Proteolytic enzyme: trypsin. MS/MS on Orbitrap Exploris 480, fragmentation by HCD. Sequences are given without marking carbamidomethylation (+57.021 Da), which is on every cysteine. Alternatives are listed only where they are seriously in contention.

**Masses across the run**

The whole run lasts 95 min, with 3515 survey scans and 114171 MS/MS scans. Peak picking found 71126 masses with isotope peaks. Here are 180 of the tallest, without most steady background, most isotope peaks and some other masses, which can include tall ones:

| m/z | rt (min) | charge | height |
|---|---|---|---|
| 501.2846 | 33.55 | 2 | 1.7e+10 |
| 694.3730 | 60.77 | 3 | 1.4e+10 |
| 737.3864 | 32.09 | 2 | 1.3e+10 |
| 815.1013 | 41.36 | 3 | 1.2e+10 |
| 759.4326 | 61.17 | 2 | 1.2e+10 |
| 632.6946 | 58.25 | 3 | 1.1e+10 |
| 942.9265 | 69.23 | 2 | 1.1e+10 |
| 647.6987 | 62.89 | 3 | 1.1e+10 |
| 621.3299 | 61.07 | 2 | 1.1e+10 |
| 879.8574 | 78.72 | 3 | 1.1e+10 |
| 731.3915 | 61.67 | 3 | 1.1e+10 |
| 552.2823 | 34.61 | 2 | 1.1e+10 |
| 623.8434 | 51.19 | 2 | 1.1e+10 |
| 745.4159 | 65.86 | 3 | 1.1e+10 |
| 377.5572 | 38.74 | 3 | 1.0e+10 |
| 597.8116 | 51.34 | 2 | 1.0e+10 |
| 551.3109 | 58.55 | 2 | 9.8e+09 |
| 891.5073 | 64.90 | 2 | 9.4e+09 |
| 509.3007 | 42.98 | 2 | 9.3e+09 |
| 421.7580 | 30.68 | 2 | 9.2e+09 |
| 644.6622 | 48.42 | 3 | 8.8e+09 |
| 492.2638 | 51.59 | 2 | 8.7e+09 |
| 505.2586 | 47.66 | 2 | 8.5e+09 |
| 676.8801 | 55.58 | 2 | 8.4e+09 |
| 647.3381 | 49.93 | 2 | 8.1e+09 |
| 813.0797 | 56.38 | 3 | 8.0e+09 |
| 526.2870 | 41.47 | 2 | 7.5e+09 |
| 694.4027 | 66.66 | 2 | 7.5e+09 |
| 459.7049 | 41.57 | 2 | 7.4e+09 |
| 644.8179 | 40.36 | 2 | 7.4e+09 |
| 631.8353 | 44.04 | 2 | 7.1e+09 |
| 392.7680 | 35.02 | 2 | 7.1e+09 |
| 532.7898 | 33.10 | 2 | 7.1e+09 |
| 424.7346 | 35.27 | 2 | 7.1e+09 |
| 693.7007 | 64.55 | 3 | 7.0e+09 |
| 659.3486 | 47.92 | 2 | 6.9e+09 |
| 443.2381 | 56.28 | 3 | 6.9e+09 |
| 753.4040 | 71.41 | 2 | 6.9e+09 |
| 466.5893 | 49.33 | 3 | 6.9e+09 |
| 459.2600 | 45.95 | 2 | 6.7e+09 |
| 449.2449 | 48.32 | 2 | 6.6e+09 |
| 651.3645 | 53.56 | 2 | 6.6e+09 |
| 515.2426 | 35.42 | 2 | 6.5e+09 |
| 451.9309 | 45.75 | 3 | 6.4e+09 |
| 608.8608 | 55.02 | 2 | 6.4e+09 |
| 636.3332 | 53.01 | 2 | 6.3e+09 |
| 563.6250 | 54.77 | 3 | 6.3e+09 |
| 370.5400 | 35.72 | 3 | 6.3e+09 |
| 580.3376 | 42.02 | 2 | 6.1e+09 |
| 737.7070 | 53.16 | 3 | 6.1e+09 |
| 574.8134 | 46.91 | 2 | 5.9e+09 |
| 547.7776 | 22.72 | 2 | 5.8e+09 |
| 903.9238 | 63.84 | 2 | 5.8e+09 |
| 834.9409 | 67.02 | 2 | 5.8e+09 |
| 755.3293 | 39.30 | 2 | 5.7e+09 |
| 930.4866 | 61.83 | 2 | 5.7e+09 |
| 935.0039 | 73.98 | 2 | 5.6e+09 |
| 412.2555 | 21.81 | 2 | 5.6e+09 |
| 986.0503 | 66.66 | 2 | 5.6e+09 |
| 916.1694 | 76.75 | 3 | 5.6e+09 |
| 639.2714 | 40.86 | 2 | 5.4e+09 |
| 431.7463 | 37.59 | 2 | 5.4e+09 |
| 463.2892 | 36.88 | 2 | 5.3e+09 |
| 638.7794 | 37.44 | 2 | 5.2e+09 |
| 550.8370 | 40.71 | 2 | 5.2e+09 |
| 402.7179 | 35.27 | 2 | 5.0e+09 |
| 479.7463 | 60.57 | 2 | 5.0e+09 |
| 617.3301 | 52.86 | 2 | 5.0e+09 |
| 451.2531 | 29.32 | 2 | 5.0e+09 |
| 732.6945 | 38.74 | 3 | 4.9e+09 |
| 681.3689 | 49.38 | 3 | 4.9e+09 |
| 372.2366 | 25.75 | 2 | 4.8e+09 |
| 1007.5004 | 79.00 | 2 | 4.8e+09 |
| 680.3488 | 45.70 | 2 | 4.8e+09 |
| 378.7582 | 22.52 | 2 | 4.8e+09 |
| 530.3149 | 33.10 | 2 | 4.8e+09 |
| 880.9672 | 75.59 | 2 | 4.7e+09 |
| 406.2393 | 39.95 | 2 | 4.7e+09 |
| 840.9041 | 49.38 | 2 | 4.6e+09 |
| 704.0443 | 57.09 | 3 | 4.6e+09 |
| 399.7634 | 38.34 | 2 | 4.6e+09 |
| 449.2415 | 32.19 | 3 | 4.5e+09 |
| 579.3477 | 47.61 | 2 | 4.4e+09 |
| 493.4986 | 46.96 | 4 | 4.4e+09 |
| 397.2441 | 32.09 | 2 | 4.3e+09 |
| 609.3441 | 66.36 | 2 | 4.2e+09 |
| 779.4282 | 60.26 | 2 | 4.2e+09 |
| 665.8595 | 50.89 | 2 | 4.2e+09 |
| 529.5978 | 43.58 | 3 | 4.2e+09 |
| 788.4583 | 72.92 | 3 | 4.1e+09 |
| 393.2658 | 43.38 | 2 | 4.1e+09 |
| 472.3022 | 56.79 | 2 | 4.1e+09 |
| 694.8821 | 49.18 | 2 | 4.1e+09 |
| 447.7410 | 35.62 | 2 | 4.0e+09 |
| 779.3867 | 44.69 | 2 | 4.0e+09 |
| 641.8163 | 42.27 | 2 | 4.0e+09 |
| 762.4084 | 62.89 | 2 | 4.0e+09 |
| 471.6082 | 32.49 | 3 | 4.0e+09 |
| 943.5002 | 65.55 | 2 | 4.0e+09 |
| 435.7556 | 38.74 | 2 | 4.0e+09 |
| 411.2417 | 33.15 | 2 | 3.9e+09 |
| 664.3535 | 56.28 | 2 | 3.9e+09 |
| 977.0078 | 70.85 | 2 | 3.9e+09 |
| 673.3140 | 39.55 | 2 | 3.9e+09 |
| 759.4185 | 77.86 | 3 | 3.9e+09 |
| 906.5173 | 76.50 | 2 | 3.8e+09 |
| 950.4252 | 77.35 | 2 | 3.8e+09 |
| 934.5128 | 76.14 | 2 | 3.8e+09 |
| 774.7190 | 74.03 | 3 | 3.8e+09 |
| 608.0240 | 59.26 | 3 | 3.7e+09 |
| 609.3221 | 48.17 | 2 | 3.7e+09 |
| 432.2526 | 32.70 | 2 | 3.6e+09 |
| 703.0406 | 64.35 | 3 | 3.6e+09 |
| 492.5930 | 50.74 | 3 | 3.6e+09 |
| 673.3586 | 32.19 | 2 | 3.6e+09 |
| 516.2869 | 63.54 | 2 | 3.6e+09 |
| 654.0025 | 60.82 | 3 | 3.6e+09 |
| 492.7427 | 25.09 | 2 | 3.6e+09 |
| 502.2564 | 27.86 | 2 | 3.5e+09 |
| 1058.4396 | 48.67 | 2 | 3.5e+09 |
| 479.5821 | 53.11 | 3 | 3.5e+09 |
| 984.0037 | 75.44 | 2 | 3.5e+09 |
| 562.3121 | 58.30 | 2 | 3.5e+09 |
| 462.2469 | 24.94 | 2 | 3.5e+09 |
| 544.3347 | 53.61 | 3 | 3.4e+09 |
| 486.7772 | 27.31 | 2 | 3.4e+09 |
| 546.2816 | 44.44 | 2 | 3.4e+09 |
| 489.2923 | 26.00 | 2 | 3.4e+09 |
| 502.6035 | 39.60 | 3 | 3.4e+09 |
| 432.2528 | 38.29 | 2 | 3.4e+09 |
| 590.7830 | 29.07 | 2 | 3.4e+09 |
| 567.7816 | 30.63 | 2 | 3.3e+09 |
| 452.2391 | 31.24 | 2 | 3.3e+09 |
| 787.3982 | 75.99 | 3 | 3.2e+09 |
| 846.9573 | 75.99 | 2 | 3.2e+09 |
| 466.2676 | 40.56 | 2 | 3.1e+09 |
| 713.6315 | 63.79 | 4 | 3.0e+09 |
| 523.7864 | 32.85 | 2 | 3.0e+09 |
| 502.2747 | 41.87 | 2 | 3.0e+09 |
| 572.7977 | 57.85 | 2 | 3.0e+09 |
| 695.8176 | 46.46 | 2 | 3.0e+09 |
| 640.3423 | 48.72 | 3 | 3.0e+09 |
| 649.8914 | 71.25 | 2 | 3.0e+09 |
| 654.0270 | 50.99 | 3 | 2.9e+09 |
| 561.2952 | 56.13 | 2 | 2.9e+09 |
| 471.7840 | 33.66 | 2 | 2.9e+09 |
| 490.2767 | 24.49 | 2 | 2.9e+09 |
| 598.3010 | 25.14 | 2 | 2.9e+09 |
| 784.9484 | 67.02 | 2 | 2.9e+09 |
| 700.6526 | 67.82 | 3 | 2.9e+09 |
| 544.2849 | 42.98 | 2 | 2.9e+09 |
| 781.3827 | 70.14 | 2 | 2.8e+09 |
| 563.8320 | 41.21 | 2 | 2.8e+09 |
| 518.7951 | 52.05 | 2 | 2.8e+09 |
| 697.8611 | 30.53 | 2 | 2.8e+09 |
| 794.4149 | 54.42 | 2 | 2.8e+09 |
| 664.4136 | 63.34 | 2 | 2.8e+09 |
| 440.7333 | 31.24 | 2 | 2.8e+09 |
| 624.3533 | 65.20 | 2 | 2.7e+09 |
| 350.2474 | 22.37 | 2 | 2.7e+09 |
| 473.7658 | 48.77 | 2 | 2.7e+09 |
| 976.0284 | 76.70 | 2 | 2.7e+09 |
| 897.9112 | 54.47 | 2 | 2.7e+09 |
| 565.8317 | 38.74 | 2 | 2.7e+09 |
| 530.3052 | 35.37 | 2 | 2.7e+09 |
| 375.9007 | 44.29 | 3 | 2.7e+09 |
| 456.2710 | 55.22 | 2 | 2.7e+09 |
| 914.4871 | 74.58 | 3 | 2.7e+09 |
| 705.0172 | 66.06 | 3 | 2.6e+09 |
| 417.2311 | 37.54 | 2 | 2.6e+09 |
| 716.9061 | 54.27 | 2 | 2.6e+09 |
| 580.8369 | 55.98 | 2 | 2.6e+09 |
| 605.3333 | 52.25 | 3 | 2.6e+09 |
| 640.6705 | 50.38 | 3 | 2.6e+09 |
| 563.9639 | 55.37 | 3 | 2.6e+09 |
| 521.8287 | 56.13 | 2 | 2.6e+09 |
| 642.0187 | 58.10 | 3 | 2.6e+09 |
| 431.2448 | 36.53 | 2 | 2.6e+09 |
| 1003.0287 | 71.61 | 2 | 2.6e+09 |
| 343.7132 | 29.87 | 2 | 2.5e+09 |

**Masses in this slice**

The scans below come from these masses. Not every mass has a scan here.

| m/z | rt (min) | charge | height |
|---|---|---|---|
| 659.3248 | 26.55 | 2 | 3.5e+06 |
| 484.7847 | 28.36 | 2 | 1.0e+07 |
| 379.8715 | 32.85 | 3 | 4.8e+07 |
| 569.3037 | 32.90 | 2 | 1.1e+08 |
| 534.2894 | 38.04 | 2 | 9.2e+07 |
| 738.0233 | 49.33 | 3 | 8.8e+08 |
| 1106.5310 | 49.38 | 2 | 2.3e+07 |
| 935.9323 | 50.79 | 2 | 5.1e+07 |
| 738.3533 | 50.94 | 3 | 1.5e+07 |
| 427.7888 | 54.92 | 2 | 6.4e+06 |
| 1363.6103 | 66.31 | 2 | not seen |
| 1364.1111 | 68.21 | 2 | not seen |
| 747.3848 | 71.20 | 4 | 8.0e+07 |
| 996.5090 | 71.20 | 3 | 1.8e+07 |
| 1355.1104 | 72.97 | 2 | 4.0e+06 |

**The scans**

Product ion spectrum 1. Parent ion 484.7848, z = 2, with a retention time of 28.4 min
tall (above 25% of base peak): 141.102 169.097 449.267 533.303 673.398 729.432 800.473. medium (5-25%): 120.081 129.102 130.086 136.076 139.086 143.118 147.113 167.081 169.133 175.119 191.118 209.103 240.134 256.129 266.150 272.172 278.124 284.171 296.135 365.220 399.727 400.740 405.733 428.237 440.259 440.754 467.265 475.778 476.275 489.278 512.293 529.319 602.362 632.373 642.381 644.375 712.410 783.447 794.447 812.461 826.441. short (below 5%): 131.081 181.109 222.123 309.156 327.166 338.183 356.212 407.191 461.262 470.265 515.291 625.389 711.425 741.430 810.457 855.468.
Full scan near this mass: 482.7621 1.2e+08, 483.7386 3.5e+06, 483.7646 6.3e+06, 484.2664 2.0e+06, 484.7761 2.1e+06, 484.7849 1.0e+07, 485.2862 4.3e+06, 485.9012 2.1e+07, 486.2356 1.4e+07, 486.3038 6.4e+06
Leading candidate: APASITRPR 0.99
Fragment assignments: 141.10 is a2, 169.10 is b2, 175.12 is y1, 222.12 is b3-18, 240.13 is b3, 256.13 is PAS internal, 272.17 is y2, 309.16 is b4-18, 327.17 is b4, 365.22 is y6^2, 400.74 is y7^2, 440.75 is y8-17^2, 449.27 is y8^2, 475.78 is p-18^2, 476.28 is p-17^2, 512.29 is y4-17, 529.32 is y4, 711.43 is y6-18, 712.41 is y6-17, 729.43 is y6, 783.45 is y7-17, 794.45 is b8, 800.47 is y7

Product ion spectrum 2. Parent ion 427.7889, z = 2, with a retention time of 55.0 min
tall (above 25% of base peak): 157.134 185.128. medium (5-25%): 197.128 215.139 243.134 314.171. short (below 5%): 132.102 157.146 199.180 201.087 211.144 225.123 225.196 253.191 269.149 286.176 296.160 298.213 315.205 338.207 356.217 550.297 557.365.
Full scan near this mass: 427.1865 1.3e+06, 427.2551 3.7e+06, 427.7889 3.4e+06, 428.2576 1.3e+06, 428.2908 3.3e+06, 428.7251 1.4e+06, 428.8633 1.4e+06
Leading candidate: LAIPSILK 0.35; alternatively LALPSLIK 0.35
Fragment assignments under the best match: 157.13 is a2, 185.13 is b2, 211.14 is IP internal, 298.21 is b3, 557.37 is y5

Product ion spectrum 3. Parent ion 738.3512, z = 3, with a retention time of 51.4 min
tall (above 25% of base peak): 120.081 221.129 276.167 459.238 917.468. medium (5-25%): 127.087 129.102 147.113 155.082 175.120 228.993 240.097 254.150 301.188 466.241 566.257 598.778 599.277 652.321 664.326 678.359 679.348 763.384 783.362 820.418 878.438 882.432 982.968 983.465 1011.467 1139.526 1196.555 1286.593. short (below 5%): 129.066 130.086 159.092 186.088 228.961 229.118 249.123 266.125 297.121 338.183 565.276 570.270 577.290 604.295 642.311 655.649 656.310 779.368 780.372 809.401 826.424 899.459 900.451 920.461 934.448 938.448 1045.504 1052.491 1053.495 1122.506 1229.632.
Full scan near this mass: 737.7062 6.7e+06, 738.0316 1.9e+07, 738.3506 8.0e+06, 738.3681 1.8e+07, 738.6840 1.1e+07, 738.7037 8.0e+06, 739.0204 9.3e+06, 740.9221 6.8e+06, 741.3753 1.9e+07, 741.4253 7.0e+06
Leading candidate: TFPGPQ(+0.98)GGAIFSNEEEEFKK 0.80
Fragment assignments: 120.08 is Imm-F, 129.10 is y1-18, 130.09 is y1-17, 147.11 is y1, 186.09 is GGA internal, 221.13 is a2, 249.12 is b2, 276.17 is y4^2, 570.27 is y9^2, 655.65 is y18^3, 809.40 is y6, 934.45 is y17^2, 938.45 is y7, 982.97 is y18^2, 983.47 is y18^2 13C, 1052.49 is y8, 1053.50 is y8 13C, 1122.51 is y9-17, 1139.53 is y9, 1286.59 is y10

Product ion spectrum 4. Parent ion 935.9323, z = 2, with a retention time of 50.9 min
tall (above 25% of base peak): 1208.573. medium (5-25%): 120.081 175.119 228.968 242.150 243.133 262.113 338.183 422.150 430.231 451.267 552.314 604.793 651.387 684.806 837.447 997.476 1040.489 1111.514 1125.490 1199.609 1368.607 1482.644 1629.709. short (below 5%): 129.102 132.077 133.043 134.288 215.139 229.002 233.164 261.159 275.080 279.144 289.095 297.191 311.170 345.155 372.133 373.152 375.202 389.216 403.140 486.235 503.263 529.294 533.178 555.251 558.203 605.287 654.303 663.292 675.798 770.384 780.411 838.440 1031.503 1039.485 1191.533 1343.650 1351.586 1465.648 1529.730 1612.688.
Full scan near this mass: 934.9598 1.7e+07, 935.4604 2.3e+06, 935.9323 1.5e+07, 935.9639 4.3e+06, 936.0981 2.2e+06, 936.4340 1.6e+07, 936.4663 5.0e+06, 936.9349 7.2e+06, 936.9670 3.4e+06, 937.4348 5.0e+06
Leading candidate: GAIFNCPNCGEVTIYR 0.99
Fragment assignments: 120.08 is Imm-F, 133.04 is Imm-C(cam), 175.12 is y1, 215.14 is TI internal, 233.16 is IF-28 internal, 242.15 is b3, 261.16 is IF internal, 275.08 is NC internal, 338.18 is y2, 372.13 is NCP internal, 375.20 is IFN internal, 389.22 is b4, 422.15 is FNC internal, 451.27 is y3, 486.24 is b5-17, 503.26 is b5, 552.31 is y4, 604.79 is y10^2, 651.39 is y5, 663.29 is b6, 675.80 is y11-18^2, 684.81 is y11^2, 837.45 is y7, 997.48 is y8, 1111.51 is y9, 1191.53 is y10-17, 1208.57 is y10, 1351.59 is y11-17, 1368.61 is y11, 1482.64 is y12, 1612.69 is y13-17, 1629.71 is y13

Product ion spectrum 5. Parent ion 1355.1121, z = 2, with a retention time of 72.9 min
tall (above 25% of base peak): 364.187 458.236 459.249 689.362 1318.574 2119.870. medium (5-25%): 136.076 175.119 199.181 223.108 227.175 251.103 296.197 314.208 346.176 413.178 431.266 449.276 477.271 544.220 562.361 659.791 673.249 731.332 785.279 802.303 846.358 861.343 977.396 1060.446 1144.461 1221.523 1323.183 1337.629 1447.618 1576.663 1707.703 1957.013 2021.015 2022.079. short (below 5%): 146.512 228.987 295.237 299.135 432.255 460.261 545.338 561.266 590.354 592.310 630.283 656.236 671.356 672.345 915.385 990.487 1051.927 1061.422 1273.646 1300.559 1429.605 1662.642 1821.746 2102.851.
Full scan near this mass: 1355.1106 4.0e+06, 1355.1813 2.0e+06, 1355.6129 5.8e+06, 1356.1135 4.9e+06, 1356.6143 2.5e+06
Leading candidate: LLSYLPSNNMEEPPFMDTGDPADR 0.99
Fragment assignments: 136.08 is Imm-Y, 175.12 is y1, 199.18 is a2, 223.11 is SY-28 internal, 227.18 is b2, 251.10 is SY internal, 296.20 is b3-18, 299.14 is PSN internal, 314.21 is b3, 346.18 is LSY-18 internal, 364.19 is LSY internal, 413.18 is PSNN internal, 449.28 is a4, 458.24 is y4, 477.27 is b4, 544.22 is PSNNM internal, 562.36 is a5, 590.35 is b5, 630.28 is y6, 659.79 is y12^2, 731.33 is y7, 846.36 is y8, 977.40 is y9, 1051.93 is y19-17^2, 1060.45 is y19^2, 1221.52 is y11, 1300.56 is y12-18, 1318.57 is y12, 1429.61 is y13-18, 1447.62 is y13, 1576.66 is y14, 1707.70 is y15, 1821.75 is y16, 2102.85 is y19-17, 2119.87 is y19

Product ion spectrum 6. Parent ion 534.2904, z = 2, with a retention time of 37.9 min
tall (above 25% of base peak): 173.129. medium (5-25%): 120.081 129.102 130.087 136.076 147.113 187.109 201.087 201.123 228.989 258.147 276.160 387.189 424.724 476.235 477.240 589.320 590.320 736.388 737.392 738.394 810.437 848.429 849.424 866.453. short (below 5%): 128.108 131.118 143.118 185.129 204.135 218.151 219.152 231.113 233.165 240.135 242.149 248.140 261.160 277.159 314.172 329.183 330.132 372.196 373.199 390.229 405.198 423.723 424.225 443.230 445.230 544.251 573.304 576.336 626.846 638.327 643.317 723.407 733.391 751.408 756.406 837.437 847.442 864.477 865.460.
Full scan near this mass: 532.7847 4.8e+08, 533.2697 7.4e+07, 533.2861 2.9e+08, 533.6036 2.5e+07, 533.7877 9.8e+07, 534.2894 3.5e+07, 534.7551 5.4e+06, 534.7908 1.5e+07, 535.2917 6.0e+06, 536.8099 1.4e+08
Leading candidate: GSISFVSSVGK 0.99
Fragment assignments: 120.08 is Imm-F, 129.10 is y1-18, 130.09 is y1-17, 147.11 is y1, 187.11 is y2-17, 204.14 is y2, 240.14 is b3-18, 258.15 is b3, 573.30 is b6-18, 576.34 is y6, 723.41 is y7, 810.44 is y8
Likely co-fragmented peptide: SLQFIAEEK, 2+, precursor 532.78. Ions: 201.12 is b2, 329.18 is b3, 405.20 is y3, 476.24 is y4, 589.32 is y5, 736.39 is y6

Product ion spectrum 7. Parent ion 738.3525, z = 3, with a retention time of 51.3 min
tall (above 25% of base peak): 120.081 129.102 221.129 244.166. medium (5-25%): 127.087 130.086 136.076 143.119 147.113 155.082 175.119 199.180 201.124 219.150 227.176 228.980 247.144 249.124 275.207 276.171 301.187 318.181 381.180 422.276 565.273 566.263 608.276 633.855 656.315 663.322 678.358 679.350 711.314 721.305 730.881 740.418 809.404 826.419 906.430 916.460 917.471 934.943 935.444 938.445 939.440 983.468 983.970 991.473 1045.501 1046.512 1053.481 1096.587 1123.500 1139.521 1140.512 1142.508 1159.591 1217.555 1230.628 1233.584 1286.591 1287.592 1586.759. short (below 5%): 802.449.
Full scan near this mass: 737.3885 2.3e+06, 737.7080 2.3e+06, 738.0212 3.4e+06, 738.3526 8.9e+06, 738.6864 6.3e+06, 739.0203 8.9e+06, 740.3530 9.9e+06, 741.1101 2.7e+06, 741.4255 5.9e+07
Leading candidate: TFPGPQGGAIFSN(+0.98)EEEEFKK 0.85
Fragment assignments: 120.08 is Imm-F, 129.10 is y1-18, 130.09 is y1-17, 147.11 is y1, 221.13 is a2, 249.12 is b2, 275.21 is y2, 318.18 is a3, 422.28 is y3, 663.32 is y5-17, 809.40 is y6, 938.45 is y7, 1053.48 is y8, 1123.50 is y9-17, 1140.51 is y9, 1287.59 is y10

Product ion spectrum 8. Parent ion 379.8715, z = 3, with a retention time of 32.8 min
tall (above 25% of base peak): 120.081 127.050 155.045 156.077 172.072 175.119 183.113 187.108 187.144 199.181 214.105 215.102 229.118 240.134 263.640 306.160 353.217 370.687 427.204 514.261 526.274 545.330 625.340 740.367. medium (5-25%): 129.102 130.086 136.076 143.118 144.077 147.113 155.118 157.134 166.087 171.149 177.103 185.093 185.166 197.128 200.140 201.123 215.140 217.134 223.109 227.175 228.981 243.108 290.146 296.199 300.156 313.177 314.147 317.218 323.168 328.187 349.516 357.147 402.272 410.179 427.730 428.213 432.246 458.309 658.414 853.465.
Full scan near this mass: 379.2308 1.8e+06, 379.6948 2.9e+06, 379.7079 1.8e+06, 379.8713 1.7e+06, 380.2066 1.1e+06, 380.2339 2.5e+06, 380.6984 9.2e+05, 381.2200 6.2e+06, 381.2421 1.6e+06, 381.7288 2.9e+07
Leading candidate: GNIIDVVHDR 0.99
Fragment assignments: 144.08 is a2, 155.05 is b2-17, 172.07 is b2, 175.12 is y1, 187.11 is DV-28 internal, 199.18 is II-28 internal, 201.12 is ID-28 internal, 214.11 is y3^2, 215.10 is DV internal, 227.18 is II internal, 229.12 is ID internal, 263.64 is y4^2, 290.15 is y2, 313.18 is y5^2, 328.19 is IDV internal, 370.69 is y6^2, 410.18 is y3-17, 427.20 is y3, 526.27 is y4, 625.34 is y5, 740.37 is y6

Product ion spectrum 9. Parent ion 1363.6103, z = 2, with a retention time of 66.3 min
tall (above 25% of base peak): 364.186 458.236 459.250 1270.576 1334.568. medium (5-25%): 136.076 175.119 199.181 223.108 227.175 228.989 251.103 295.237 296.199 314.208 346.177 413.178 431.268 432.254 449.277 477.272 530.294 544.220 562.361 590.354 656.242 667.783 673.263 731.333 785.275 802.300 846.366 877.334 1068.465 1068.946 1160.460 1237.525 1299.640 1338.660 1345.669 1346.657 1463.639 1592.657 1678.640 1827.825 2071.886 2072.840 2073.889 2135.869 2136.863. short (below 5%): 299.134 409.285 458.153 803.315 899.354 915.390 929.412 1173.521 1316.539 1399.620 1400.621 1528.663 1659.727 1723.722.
Leading candidate: LLSYLPSNNMEEPPFM(+15.99)DTGDPADR picked at isotope +1 0.95
Fragment assignments: 136.08 is Imm-Y, 175.12 is y1, 199.18 is a2, 223.11 is SY-28 internal, 227.18 is b2, 251.10 is SY internal, 296.20 is b3-18, 299.13 is PSN internal, 314.21 is b3, 346.18 is LSY-18 internal, 364.19 is LSY internal, 413.18 is PSNN internal, 449.28 is a4, 458.24 is y4, 477.27 is b4, 544.22 is PSNNM internal, 562.36 is a5, 590.35 is b5, 667.78 is y12^2, 673.26 is PSNNME internal, 731.33 is y7, 846.37 is y8, 1173.52 is y11-64, 1237.53 is y11, 1270.58 is y12-64, 1334.57 is y12, 1399.62 is y13-64, 1400.62 is y13-64 13C, 1528.66 is y14-64, 1592.66 is y14, 2135.87 is y19, 2136.86 is y19 13C

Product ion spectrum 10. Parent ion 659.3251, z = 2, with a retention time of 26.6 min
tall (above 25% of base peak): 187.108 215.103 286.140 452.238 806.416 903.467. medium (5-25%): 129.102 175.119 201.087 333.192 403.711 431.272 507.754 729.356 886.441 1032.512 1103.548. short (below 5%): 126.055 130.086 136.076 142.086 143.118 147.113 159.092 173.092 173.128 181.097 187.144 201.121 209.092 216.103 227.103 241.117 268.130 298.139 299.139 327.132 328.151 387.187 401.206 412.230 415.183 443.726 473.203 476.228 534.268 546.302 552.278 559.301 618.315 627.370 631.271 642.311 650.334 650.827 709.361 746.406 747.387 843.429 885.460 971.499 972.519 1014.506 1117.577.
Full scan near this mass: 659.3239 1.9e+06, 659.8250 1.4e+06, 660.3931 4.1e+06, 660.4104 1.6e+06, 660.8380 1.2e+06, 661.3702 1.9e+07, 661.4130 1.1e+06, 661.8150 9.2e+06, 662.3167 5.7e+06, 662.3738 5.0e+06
Leading candidate: DVAEPPYDQKR 0.99
Fragment assignments: 136.08 is Imm-Y, 173.09 is AE-28 internal, 175.12 is y1, 187.11 is a2, 201.09 is AE internal, 209.09 is EP-18 internal, 215.10 is b2, 227.10 is EP internal, 268.13 is b3-18, 286.14 is b3, 298.14 is AEP internal, 387.19 is a4, 403.71 is y6^2, 415.18 is b4, 431.27 is y3, 443.73 is y7-17^2, 452.24 is y7^2, 473.20 is PPYD internal, 507.75 is y8-18^2, 546.30 is y4, 552.28 is y9^2, 709.36 is y5, 729.36 is PPYDQK internal, 806.42 is y6, 885.46 is y7-18, 886.44 is y7-17, 903.47 is y7, 1014.51 is y8-18, 1032.51 is y8, 1103.55 is y9

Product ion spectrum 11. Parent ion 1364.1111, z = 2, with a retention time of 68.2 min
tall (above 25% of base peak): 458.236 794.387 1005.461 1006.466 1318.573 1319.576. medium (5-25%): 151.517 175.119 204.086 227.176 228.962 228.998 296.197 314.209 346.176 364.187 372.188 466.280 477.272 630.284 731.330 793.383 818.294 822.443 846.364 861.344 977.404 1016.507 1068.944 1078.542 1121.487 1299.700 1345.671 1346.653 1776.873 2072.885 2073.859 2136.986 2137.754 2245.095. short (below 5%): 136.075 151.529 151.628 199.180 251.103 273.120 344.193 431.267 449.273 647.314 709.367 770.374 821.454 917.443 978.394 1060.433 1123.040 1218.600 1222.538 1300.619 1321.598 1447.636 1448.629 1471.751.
Leading candidate: LLSYLPSNNM(+15.99)EEPPFMDTGDPADR picked at isotope +2 0.85
Fragment assignments: 136.08 is Imm-Y, 175.12 is y1, 199.18 is a2, 227.18 is b2, 273.12 is y2-17, 296.20 is b3-18, 314.21 is b3, 346.18 is LSY-18 internal, 364.19 is LSY internal, 458.24 is y4, 477.27 is b4, 630.28 is y6, 731.33 is y7, 846.36 is y8, 977.40 is y9, 1318.57 is y12, 1319.58 is y12 13C, 1447.64 is y13, 1448.63 is y13 13C

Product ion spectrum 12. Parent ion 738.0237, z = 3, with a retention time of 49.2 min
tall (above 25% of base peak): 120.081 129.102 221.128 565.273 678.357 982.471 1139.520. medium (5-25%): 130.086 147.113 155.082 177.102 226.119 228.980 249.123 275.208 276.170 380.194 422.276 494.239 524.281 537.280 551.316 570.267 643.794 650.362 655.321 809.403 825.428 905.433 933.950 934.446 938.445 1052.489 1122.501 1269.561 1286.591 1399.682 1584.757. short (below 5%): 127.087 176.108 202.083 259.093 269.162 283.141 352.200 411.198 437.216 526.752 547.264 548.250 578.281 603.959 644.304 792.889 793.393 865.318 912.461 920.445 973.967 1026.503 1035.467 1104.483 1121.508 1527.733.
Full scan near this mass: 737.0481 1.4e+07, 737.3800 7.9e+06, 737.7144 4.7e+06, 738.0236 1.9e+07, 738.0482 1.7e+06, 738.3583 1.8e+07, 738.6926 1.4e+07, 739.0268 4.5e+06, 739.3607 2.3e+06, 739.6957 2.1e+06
Against scan 7, the neutral mass is about 0.99 Da lighter. Recurring here: that scan's b2, y1, y2, y3, y6 and y7. Moved by the same mass: that scan's y8 to 1052.49, y9 to 1139.52, y10 to 1286.59.
Leading candidate: TFPGPQGGAIFSNEEEEFKK 0.99
Fragment assignments: 120.08 is Imm-F, 127.09 is PG-28 internal, 129.10 is y1-18, 130.09 is y1-17, 147.11 is y1, 155.08 is PG internal, 202.08 is SN internal, 221.13 is a2, 226.12 is PQ internal, 249.12 is b2, 259.09 is EE internal, 275.21 is y2, 276.17 is FK internal, 283.14 is GPQ internal, 380.19 is PGPQ internal, 411.20 is PQGGA internal, 422.28 is y3, 437.22 is PGPQG internal, 494.24 is PGPQGG internal, 524.28 is PQGGAI internal, 526.75 is y8^2, 551.32 is y4, 570.27 is y9^2, 643.79 is y10^2, 655.32 is y18^3, 792.89 is y14^2, 793.39 is y14^2 13C, 809.40 is y6, 905.43 is y16^2, 920.45 is y7-18, 933.95 is y17^2, 934.45 is y17^2 13C, 938.45 is y7, 973.97 is y18-17^2, 982.47 is y18^2, 1035.47 is y8-17, 1052.49 is y8, 1121.51 is y9-18, 1122.50 is y9-17, 1139.52 is y9, 1269.56 is y10-17, 1286.59 is y10, 1399.68 is y11, 1527.73 is y13, 1584.76 is y14

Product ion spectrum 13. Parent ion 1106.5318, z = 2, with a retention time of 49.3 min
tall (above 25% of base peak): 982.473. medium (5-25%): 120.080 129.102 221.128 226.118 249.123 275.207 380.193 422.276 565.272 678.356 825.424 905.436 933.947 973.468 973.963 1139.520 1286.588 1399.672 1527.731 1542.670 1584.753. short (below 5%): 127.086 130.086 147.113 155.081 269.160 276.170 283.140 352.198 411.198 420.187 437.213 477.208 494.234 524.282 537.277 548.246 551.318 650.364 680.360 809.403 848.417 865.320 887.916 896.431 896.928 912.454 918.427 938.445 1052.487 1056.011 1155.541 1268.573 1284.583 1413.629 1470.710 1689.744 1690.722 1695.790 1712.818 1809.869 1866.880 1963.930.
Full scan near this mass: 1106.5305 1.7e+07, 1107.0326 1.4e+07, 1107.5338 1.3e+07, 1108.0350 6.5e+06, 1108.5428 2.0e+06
Same neutral mass as scan 12, in a different charge state and at about the same time. Shared peaks include that scan's y9, y10, y11, y13, y14, y16^2, y17^2 and y18^2.
Leading candidate: TFPGPQGGAIFSNEEEEFKK 0.99
Fragment assignments: 120.08 is Imm-F, 127.09 is PG-28 internal, 129.10 is y1-18, 130.09 is y1-17, 147.11 is y1, 155.08 is PG internal, 221.13 is a2, 226.12 is PQ internal, 249.12 is b2, 275.21 is y2, 276.17 is FK internal, 283.14 is GPQ internal, 380.19 is PGPQ internal, 411.20 is PQGGA internal, 422.28 is y3, 437.21 is PGPQG internal, 494.23 is PGPQGG internal, 524.28 is PQGGAI internal, 551.32 is y4, 680.36 is y5, 809.40 is y6, 896.43 is y16-18^2, 896.93 is y16-17^2, 905.44 is y16^2, 933.95 is y17^2, 938.45 is y7, 973.47 is y18-18^2, 973.96 is y18-17^2, 982.47 is y18^2, 1052.49 is y8, 1056.01 is y19^2, 1139.52 is y9, 1268.57 is y10-18, 1286.59 is y10, 1399.67 is y11, 1470.71 is y12, 1527.73 is y13, 1584.75 is y14, 1695.79 is y15-17, 1712.82 is y15, 1809.87 is y16, 1866.88 is y17, 1963.93 is y18

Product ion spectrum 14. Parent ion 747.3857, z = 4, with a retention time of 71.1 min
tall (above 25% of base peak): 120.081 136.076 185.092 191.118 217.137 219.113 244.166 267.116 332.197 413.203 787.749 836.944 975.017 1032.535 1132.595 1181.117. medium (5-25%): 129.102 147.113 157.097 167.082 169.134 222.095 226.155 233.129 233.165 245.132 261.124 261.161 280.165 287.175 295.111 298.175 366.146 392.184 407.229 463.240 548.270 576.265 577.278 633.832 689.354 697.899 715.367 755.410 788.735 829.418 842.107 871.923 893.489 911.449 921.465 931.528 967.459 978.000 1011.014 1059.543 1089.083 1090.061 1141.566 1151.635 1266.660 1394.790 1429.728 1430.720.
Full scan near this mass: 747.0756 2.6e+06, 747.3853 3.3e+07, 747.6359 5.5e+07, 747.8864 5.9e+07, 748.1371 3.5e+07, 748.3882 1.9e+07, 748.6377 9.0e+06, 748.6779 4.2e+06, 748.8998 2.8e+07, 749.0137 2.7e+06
Leading candidate: AFLMYPSLDYIYDGLHRPSQVLYPK 0.99
Fragment assignments: 120.08 is Imm-F, 129.10 is y1-18, 136.08 is Imm-Y, 147.11 is y1, 157.10 is PS-28 internal, 167.08 is PS-18 internal, 185.09 is PS internal, 191.12 is a2, 217.14 is LM-28 internal, 219.11 is b2, 226.16 is y2-18, 233.13 is YP-28 internal, 233.17 is FL-28 internal, 244.17 is y2, 245.13 is LM internal, 261.12 is YP internal, 261.16 is FL internal, 267.12 is MY-28 internal, 280.17 is PSL-18 internal, 295.11 is MY internal, 298.18 is PSL internal, 332.20 is b3, 392.18 is LDY internal, 407.23 is y3, 413.20 is PSLD internal, 463.24 is b4, 576.27 is PSLDY internal, 689.35 is PSLDYI internal, 697.90 is y12^2, 755.41 is y13^2, 787.75 is y20^3, 836.94 is y14^2, 842.11 is y21^3, 893.49 is y15^2, 931.53 is y8, 975.02 is y16^2, 1032.54 is y17^2, 1089.08 is y18^2, 1132.60 is y19^2, 1181.12 is y20^2, 1394.79 is y12

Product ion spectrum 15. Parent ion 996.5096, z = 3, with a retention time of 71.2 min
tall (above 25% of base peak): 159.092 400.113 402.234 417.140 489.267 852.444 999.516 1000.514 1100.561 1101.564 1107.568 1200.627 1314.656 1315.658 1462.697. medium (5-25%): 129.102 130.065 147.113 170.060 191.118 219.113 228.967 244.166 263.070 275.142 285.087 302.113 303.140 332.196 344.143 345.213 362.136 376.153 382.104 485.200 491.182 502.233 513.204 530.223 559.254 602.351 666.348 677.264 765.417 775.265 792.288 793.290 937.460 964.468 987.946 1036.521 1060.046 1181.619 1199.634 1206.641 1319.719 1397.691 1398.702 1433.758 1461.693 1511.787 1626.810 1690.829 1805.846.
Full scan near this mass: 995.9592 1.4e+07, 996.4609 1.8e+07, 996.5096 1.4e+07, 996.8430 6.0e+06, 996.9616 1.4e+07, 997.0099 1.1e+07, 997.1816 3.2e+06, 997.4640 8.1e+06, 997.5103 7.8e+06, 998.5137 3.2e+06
Leading candidate: AFLMYPSLDYIYDGLHRPSQVLYPK picked at isotope +1 0.30; alternatively AFLMYPSLDYIYDGLHRPSQ(+0.98)VLYPK 0.05
Fragment assignments under the best match: 129.10 is y1-18, 147.11 is y1, 191.12 is a2, 219.11 is b2, 244.17 is y2, 332.20 is b3, 602.35 is y5-17

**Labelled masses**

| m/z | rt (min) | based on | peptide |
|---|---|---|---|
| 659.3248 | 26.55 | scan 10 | DVAEPPYDQKR |
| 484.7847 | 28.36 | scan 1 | APASITRPR |
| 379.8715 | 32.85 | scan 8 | GNIIDVVHDR |
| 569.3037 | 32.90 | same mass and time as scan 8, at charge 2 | GNIIDVVHDR |
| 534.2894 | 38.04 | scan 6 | GSISFVSSVGK |
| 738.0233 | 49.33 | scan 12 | TFPGPQGGAIFSNEEEEFKK |
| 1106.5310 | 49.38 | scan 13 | TFPGPQGGAIFSNEEEEFKK |
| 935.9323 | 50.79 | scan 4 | GAIFNCPNCGEVTIYR |
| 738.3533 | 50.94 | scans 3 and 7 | TFPGPQGGAIFSN(+0.98)EEEEFKK |
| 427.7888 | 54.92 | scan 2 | LAIPSILK (only a guess) |
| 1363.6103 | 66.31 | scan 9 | LLSYLPSNNMEEPPFM(+15.99)DTGDPADR picked at isotope +1 |
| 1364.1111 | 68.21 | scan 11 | LLSYLPSNNM(+15.99)EEPPFMDTGDPADR picked at isotope +2 |
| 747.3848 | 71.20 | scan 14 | AFLMYPSLDYIYDGLHRPSQVLYPK |
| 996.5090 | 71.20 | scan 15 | AFLMYPSLDYIYDGLHRPSQVLYPK picked at isotope +1 (only a guess) |
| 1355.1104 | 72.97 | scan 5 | LLSYLPSNNMEEPPFMDTGDPADR |